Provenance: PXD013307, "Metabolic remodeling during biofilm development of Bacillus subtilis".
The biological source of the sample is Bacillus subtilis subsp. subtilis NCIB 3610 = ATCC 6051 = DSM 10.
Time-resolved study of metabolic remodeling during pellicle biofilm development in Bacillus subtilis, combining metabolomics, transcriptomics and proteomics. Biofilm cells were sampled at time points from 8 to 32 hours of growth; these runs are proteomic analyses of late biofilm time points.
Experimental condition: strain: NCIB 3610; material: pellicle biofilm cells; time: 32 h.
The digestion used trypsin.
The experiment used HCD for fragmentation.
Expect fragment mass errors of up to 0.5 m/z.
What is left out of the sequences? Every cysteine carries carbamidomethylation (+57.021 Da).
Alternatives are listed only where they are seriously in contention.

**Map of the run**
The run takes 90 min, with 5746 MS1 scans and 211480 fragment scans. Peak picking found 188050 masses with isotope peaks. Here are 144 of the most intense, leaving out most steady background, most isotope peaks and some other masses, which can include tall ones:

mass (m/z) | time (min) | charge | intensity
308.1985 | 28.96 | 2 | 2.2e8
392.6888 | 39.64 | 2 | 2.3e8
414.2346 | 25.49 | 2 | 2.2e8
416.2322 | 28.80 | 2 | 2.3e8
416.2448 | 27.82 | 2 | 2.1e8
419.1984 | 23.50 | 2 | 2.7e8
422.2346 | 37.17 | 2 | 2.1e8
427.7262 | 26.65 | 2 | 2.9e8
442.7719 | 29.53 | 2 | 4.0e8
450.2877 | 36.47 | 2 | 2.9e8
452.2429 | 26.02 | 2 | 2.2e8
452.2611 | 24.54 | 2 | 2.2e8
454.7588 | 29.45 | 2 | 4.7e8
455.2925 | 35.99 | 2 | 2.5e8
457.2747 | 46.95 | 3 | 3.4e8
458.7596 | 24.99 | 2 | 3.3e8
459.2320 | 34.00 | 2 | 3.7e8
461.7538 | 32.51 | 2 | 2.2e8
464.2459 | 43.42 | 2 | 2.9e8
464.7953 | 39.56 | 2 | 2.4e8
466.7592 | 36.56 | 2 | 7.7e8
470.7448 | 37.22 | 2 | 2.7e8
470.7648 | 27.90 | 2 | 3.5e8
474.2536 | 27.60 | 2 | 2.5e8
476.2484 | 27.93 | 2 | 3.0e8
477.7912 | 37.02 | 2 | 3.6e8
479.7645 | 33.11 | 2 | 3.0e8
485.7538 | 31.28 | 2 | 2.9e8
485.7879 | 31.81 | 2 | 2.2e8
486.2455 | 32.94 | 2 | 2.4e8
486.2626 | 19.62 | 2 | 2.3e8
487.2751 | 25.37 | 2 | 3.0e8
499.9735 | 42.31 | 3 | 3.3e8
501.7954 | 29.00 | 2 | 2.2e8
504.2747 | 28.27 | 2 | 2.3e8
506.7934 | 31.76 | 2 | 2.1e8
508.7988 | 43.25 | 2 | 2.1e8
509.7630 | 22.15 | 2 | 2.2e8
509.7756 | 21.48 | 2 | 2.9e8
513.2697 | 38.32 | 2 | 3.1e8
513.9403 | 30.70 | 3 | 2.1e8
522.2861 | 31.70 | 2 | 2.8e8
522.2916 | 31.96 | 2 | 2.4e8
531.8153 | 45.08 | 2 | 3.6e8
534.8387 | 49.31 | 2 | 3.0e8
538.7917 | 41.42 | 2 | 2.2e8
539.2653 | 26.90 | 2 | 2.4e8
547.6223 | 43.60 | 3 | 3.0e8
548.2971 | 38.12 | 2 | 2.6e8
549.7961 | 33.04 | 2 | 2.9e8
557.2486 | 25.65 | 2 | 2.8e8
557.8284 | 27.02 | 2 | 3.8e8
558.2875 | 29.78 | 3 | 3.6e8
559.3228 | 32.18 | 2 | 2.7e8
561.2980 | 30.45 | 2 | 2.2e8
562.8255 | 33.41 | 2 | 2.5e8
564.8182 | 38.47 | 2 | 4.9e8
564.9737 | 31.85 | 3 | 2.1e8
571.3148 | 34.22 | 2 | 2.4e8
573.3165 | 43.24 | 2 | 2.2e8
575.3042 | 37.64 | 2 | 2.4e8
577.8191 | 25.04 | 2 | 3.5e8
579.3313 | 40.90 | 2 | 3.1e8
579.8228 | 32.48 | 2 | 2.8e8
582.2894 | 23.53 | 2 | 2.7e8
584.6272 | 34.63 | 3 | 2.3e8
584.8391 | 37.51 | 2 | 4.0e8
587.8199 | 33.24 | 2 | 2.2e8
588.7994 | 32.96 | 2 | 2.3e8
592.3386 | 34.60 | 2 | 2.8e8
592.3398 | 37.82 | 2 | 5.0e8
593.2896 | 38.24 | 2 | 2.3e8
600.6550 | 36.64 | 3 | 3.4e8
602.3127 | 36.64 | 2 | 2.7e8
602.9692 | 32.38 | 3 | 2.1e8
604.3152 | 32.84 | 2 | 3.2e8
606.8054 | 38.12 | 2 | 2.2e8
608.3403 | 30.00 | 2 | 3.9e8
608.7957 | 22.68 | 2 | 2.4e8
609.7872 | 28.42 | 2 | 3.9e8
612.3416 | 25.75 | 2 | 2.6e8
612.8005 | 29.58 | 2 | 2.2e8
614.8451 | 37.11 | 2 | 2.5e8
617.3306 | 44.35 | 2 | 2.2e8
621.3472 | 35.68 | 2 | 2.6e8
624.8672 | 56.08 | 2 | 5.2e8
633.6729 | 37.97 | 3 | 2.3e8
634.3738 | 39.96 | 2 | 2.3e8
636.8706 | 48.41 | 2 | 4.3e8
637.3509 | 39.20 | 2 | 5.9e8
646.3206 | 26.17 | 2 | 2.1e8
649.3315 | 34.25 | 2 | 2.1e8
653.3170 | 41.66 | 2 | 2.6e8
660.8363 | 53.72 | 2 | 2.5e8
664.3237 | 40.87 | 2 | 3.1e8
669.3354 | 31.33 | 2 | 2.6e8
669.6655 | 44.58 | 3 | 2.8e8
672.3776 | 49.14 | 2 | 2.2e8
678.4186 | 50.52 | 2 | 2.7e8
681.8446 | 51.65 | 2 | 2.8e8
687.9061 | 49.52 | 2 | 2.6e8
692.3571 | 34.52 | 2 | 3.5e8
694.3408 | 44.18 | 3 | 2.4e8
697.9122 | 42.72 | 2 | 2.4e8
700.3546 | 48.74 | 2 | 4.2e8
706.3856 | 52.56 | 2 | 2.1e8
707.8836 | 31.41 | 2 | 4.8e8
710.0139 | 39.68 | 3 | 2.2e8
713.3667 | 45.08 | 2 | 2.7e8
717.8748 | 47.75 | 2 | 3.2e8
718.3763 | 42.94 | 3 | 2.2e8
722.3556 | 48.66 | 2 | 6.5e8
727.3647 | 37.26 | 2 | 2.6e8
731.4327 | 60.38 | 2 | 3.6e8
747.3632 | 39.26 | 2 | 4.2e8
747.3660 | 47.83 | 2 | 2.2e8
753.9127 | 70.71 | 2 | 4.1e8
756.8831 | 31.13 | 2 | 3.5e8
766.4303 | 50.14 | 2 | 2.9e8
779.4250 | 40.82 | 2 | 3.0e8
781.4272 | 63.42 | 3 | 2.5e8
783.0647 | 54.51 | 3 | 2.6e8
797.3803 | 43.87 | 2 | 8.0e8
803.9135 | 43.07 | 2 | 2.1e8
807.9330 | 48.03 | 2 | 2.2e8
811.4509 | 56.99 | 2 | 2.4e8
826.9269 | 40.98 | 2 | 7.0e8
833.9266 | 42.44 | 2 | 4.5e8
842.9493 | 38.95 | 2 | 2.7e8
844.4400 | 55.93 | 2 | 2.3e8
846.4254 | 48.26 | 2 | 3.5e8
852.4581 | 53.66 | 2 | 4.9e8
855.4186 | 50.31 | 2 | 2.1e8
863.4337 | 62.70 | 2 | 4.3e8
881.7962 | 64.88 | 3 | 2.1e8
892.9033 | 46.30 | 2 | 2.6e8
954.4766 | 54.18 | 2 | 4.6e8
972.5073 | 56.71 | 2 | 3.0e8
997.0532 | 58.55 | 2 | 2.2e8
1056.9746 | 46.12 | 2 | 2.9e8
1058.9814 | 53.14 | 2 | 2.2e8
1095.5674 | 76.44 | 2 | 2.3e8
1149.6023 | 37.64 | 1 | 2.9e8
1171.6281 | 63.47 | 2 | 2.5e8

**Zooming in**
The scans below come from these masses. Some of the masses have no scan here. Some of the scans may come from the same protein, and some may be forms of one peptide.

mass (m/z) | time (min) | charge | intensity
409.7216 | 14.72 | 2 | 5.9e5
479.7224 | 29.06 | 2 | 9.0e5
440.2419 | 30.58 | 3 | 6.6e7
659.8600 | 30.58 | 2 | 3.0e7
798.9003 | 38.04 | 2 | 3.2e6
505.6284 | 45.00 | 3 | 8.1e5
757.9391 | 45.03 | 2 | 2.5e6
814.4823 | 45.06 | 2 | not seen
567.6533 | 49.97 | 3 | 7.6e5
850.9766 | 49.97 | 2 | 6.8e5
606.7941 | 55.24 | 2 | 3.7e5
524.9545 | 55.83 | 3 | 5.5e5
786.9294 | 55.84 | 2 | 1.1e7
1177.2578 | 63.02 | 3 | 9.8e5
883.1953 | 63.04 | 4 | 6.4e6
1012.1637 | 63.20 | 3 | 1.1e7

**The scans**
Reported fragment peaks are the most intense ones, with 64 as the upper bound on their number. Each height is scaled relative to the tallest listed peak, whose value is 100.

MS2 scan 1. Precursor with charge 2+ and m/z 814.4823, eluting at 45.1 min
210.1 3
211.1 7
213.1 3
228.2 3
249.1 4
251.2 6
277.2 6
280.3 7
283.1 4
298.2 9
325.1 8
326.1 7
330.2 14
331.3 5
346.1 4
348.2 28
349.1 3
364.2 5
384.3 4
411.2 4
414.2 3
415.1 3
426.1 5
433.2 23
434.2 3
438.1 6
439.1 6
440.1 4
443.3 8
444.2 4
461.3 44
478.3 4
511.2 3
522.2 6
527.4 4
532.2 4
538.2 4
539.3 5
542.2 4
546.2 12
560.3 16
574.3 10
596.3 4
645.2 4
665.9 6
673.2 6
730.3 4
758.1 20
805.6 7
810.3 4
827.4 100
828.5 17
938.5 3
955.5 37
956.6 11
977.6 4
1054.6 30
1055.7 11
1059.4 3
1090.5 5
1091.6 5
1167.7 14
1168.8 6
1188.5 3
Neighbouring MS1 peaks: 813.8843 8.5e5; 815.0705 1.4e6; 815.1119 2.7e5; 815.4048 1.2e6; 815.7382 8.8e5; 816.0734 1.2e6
Call: IPSYLVKPGQTIGVR [99%]
Annotated peaks: 827.4 (y8), 461.3 (b4), 955.5 (y9), 1054.6 (y10), 433.2 (a4), 758.1 (y14^2), 828.5 (y8 M+1), 1167.7 (y11), 546.2 (a5), 1055.7 (y10 M+1), 956.6 (y9 M+1), 574.3 (b5), 298.2 (b3), 443.3 (b4-H2O), 211.1 (b2), 805.6 (parent-H2O^2), 1168.8 (y11 M+1), 665.9 (y12^2), 730.3 (y7), 527.4 (y5-H2O), 414.2 (y8^2)

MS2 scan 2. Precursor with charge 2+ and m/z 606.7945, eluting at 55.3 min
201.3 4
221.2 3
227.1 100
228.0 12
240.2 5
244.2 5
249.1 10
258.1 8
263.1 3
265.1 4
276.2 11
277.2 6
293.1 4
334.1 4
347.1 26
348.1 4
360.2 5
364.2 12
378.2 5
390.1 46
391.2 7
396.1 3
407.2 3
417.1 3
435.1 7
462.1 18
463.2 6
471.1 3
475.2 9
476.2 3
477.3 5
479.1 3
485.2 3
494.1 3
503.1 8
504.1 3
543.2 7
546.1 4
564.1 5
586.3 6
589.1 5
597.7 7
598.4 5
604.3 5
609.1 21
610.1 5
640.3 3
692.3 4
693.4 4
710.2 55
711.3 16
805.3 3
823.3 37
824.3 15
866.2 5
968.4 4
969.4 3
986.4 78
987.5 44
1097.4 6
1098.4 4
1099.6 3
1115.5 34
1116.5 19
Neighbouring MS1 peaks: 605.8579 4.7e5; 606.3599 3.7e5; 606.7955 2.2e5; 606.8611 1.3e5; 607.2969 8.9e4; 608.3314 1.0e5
Call: PEYLTFDAEK [99%]
Annotated peaks: 227.1 (b2), 986.4 (y8), 710.2 (y6), 390.1 (b3), 987.5 (y8 M+1), 823.3 (y7), 1115.5 (y9), 347.1 (y3), 609.1 (y5), 1116.5 (y9 M+1), 462.1 (y4), 711.3 (y6 M+1), 824.3 (y7 M+1), 276.2 (y2), 475.2 (a4), 258.1 (y2-H2O), 503.1 (b4), 391.2 (b3 M+1), 597.7 (parent-H2O^2), 1097.4 (y9-H2O), 463.2 (y4 M+1), 604.3 (b5), 610.1 (y5 M+1), 968.4 (y8-H2O), 692.3 (y6-H2O), 805.3 (y7-H2O), 485.2 (b4-H2O), 504.1 (b4 M+1)

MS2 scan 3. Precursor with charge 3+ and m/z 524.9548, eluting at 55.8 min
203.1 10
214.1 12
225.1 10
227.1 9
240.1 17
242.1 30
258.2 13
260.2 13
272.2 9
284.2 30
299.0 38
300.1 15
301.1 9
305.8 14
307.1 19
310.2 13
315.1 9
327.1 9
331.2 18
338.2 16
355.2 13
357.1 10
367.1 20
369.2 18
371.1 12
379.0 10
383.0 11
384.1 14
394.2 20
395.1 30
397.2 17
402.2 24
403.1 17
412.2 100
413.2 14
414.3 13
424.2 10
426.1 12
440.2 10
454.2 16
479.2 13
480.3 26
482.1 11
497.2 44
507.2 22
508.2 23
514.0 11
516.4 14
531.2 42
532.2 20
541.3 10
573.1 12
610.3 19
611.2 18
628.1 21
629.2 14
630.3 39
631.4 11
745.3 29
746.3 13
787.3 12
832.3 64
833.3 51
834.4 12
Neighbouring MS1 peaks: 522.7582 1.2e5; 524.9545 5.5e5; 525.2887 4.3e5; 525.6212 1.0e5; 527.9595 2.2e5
Call: IGIEQSLSDVEAALK [99%]
Annotated peaks: 832.3 (y8), 531.2 (y5), 630.3 (y6), 284.2 (b3), 395.1 (b4-H2O), 242.1 (y2-H2O), 745.3 (y7), 402.2 (y4), 532.2 (y5 M+1), 331.2 (y3), 384.1 (y4-H2O), 746.3 (y7 M+1), 260.2 (y2), 371.1 (b7^2), 631.4 (y6 M+1), 541.3 (b5)

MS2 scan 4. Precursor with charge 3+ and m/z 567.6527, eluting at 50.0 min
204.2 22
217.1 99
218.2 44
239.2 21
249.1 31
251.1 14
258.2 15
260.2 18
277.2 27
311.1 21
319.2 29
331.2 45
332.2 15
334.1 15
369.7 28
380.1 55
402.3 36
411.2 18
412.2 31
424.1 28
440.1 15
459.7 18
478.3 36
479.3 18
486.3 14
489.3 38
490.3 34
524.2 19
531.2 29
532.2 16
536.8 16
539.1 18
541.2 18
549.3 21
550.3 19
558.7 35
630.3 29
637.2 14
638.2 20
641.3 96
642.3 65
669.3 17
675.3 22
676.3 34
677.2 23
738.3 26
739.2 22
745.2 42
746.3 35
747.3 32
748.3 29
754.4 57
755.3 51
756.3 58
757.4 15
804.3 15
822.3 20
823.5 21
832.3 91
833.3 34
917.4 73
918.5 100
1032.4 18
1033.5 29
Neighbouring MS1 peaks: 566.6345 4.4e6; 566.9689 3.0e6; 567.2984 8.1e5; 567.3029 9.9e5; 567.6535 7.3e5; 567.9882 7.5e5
Compared with scan 3, the neutral mass is about 128.09 Da heavier. Recurring here: that scan's y2, y3, y4, y5, y6, y7 and y8. Shifted by that mass: that scan's b3 to 412.2 (b4 here), b5 to 669.3 (b6 here).
Call: KIGIEQSLSDVEAALK [99%]
Annotated peaks: 832.3 (y8), 756.3 (b7), 331.2 (y3), 745.2 (y7), 402.3 (y4), 833.3 (y8 M+1), 412.2 (b4), 630.3 (y6), 531.2 (y5), 738.3 (b7-H2O), 524.2 (b5-NH3), 1032.4 (y10), 541.2 (b5), 260.2 (y2), 669.3 (b6), 757.4 (b7 M+1)

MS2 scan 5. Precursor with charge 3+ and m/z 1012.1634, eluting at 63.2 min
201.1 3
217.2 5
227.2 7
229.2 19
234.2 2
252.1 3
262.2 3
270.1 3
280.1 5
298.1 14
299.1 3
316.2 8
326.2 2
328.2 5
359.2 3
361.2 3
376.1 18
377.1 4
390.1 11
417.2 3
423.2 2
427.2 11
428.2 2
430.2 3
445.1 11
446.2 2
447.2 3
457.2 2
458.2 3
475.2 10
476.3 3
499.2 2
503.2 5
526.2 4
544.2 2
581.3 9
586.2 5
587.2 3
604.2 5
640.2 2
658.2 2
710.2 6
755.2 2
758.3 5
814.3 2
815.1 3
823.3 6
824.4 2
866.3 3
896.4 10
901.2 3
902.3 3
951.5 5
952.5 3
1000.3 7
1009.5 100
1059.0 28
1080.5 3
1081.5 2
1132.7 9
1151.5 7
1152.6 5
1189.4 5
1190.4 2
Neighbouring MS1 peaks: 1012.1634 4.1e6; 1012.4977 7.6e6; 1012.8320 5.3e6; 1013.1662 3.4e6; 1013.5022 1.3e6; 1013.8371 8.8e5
Call: ESVEVNNFVPEYLTFDAEKLEGTFTR [99%]
Annotated peaks: 1009.5 (y17^2), 1059.0 (y18^2), 298.1 (b3-H2O), 445.1 (b4), 427.2 (b4-H2O), 896.4 (y15^2), 581.3 (y5), 316.2 (b3), 1151.5 (y10), 823.3 (y7), 710.2 (y6), 217.2 (b2), 951.5 (y8), 1152.6 (y10 M+1), 526.2 (b5-H2O), 1080.5 (y9), 902.3 (b8-NH3), 952.5 (y8 M+1), 544.2 (b5), 428.2 (b4-H2O M+1), 446.2 (b4 M+1), 824.4 (y7 M+1), 814.3 (y14^2), 658.2 (b6), 423.2 (y3), 1081.5 (y9 M+1), 640.2 (b6-H2O)

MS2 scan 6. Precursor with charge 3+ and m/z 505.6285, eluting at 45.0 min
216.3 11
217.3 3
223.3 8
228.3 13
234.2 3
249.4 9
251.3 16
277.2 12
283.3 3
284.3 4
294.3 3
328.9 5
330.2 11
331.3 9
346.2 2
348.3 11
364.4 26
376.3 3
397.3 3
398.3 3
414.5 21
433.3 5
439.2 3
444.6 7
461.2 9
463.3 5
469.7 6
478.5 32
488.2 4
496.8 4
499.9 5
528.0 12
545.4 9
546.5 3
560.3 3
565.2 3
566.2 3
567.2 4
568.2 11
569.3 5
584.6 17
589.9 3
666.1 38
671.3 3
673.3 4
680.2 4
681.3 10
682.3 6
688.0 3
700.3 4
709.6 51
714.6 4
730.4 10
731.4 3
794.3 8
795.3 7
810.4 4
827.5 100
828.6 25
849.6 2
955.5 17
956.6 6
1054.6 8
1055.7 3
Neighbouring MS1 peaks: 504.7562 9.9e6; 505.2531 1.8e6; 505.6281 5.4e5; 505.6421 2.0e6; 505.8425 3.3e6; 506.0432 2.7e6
Relative to scan 1, the neutral mass is about 113.09 Da lighter. Shared peaks include scan 1's y7, y8, y8^2, y9 and y12^2. Moved by the same mass: scan 1's b5 to 461.2 (b4 here).
Call: PSYLVKPGQTIGVR [99%]
Annotated peaks: 827.5 (y8), 709.6 (y13^2), 666.1 (y12^2), 478.5 (y9^2), 828.6 (y8 M+1), 414.5 (y8^2), 584.6 (y11^2), 955.5 (y9), 528.0 (y10^2), 330.2 (b3-H2O), 730.4 (y7), 545.4 (y5), 461.2 (b4), 956.6 (y9 M+1), 433.3 (a4), 810.4 (y8-NH3), 673.3 (y6), 560.3 (b5), 731.4 (y7 M+1), 546.5 (y5 M+1)

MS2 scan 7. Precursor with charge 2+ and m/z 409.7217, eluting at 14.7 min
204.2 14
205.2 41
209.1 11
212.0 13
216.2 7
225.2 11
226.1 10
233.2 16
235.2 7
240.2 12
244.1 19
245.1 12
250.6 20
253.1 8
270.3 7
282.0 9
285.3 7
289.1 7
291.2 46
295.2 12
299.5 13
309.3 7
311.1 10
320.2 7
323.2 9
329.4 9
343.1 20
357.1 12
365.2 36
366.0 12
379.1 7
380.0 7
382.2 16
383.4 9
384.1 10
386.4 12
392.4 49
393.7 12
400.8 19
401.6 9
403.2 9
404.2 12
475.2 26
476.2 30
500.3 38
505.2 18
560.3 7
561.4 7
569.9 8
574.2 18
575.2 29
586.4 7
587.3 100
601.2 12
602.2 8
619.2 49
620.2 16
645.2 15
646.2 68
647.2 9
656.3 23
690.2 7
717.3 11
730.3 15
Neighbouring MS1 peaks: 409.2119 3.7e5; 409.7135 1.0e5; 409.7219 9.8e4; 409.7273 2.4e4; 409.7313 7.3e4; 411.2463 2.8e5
Call: AQNTISGK [75%]
Annotated peaks: 619.2 (y6), 291.2 (y3), 400.8 (parent-H2O^2), 505.2 (y5), 620.2 (y6 M+1), 204.2 (y2), 404.2 (y4), 253.1 (y5^2)

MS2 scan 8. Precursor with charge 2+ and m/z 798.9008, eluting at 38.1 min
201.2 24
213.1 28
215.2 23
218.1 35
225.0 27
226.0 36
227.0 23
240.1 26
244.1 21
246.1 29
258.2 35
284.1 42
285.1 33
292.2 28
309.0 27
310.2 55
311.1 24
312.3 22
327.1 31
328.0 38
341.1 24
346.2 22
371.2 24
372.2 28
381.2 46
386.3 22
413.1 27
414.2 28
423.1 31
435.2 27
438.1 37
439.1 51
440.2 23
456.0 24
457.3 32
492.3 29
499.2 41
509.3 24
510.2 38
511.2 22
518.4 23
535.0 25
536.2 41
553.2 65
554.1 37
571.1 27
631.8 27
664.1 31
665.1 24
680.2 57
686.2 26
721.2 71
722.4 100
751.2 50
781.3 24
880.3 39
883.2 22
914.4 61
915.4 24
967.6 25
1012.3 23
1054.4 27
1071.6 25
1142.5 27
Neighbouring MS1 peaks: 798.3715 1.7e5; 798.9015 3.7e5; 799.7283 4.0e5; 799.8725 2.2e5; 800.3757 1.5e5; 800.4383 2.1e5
Call: none found

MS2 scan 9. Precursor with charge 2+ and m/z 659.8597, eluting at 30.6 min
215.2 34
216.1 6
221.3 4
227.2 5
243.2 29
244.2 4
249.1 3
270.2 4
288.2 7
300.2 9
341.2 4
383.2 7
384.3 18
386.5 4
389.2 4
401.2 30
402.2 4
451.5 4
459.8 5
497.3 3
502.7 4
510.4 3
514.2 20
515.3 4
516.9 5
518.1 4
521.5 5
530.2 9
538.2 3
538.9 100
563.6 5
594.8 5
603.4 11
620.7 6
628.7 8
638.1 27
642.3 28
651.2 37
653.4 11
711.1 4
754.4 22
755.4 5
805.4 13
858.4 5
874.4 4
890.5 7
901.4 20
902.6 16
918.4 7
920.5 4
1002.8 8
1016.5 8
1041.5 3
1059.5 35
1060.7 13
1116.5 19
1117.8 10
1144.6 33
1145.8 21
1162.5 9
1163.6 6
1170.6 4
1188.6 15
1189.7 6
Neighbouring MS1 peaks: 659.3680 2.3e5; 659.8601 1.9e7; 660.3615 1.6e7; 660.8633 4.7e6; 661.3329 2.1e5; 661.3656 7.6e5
Call: LEGTFTRLPER [99%]
Annotated peaks: 538.9 (y9^2), 651.2 (parent-H2O^2), 1059.5 (y9-NH3), 215.2 (a2), 1144.6 (b10), 401.2 (y3 or b4), 243.2 (b2), 754.4 (y6-NH3), 1145.8 (b10 M+1), 514.2 (y4), 1188.6 (y10-NH3), 1060.7 (y9-NH3 M+1), 805.4 (b7), 603.4 (y10^2), 653.4 (y5-NH3), 530.2 (b5-H2O), 300.2 (b3), 890.5 (a8), 1189.7 (y10-NH3 M+1), 755.4 (y6-NH3 M+1), 515.3 (y4 M+1), 510.4 (y8^2), 497.3 (y4-NH3)

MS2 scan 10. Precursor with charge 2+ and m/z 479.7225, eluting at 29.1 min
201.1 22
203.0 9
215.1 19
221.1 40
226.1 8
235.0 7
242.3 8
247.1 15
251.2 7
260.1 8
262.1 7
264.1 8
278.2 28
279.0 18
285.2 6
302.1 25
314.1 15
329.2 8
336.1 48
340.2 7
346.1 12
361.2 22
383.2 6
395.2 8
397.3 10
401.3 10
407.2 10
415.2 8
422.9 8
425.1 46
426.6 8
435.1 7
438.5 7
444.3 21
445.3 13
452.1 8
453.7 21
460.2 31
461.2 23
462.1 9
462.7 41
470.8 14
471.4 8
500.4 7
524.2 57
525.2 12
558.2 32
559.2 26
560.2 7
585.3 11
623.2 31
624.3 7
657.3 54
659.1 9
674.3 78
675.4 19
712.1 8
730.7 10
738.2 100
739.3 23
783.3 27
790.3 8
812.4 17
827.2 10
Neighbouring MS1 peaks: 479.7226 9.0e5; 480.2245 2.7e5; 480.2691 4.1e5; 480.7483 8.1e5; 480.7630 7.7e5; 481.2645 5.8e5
Call: GYDVVM[Oxidation]MK [95%]
Annotated peaks: 738.2 (y6), 524.2 (y4), 336.1 (b3), 425.1 (y3), 221.1 (b2), 623.2 (y5), 278.2 (y2), 739.3 (y6 M+1), 812.4 (b7), 470.8 (parent-H2O^2), 525.2 (y4 M+1), 407.2 (y3-H2O or a4), 203.0 (b2-H2O), 260.1 (y2-H2O), 624.3 (y5 M+1), 435.1 (b4)

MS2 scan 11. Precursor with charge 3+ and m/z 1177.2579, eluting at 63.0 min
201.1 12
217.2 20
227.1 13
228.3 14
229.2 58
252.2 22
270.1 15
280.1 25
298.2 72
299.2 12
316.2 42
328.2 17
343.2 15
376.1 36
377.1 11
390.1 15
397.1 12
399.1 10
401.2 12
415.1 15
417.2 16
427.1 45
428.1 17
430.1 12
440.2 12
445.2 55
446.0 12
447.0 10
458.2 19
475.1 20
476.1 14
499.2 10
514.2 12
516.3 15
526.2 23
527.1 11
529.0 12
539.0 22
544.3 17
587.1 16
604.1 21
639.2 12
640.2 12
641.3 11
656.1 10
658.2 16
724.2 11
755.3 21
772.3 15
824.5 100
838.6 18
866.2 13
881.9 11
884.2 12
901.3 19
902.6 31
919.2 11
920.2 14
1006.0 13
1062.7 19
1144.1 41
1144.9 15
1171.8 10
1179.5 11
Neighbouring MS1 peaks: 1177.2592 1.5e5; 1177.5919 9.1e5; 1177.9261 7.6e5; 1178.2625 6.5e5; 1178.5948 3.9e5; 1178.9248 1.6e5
Against scan 5, the neutral mass is about 495.28 Da heavier. The peaks in common include that scan's b2, b3, b4 and b5. Moved by the same mass, divided by the ion's charge: scan 5's y15^2 to 1144.1 (y19^2 here).
Call: ESVEVNNFVPEYLTFDAEKLEGTFTRLPER [90%]
Annotated peaks: 298.2 (b3-H2O), 445.2 (b4), 427.1 (b4-H2O), 316.2 (b3), 1144.1 (y19^2), 539.0 (y9^2), 755.3 (b7-NH3), 217.2 (b2), 544.3 (b5), 428.1 (b4-H2O M+1), 417.2 (a4), 516.3 (a5), 772.3 (b7), 1006.0 (y17^2), 446.0 (b4 M+1), 514.2 (y4), 201.1 (y3^2), 401.2 (y3), 881.9 (y15^2)

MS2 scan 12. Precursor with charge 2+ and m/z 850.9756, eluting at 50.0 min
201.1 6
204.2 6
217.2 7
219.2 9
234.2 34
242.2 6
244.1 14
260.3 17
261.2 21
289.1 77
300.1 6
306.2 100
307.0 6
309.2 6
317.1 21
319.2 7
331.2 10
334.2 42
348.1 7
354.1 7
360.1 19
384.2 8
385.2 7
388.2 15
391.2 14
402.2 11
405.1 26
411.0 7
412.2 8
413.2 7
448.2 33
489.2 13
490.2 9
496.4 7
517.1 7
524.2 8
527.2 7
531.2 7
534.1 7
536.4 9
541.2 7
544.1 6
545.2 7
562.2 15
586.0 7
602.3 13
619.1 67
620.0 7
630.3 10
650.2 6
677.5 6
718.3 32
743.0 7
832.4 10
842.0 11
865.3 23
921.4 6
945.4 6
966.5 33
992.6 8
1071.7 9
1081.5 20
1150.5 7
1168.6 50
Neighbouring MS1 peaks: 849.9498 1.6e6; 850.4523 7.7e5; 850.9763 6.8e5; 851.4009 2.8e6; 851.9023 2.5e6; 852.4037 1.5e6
Same neutral mass as scan 4, at another charge and at about the same time. Shared peaks include scan 4's b4, b5, y2, y3, y4, y5, y6 and y8.
Call: KIGIEQSLSDVEAALK [90%]
Annotated peaks: 260.3 (y2), 402.2 (y4), 842.0 (parent-H2O^2), 331.2 (y3), 832.4 (y8), 630.3 (y6), 1071.7 (b10), 536.4 (b10^2), 412.2 (b4), 524.2 (b5-NH3), 541.2 (b5), 517.1 (y10^2), 531.2 (y5), 945.4 (y9)

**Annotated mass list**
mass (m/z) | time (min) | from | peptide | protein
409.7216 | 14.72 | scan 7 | AQNTISGK (uncertain) | -
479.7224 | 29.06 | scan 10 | GYDVVM[Oxidation]MK | ykuS
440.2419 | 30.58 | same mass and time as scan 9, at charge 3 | LEGTFTRLPER | rpsD
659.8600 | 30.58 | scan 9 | LEGTFTRLPER | rpsD
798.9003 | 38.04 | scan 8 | no label | -
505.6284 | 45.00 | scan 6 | PSYLVKPGQTIGVR | rpsD
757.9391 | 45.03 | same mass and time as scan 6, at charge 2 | PSYLVKPGQTIGVR | rpsD
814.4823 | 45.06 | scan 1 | IPSYLVKPGQTIGVR | rpsD
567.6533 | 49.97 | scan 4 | KIGIEQSLSDVEAALK | ykuS
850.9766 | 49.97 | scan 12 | KIGIEQSLSDVEAALK | ykuS
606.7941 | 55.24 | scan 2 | PEYLTFDAEK | rpsD
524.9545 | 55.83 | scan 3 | IGIEQSLSDVEAALK | ykuS
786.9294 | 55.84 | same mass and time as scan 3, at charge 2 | IGIEQSLSDVEAALK | ykuS
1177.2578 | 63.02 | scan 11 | ESVEVNNFVPEYLTFDAEKLEGTFTRLPER | rpsD
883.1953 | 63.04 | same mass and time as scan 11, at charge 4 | ESVEVNNFVPEYLTFDAEKLEGTFTRLPER | rpsD
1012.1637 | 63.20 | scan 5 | ESVEVNNFVPEYLTFDAEKLEGTFTR | rpsD

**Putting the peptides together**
- Scans 1, 2, 5, 6, 9 and 11: 6 peptides of Small ribosomal subunit protein uS4 (rpsD, P21466). These scans cover residues 128-142 and 153-182 of its 200 residues.
- Scans 3, 4, 10 and 12: 3 peptides of UPF0180 protein YkuS (ykuS, O34783). These scans cover residues 4-19 and 22-29 of its 81 residues.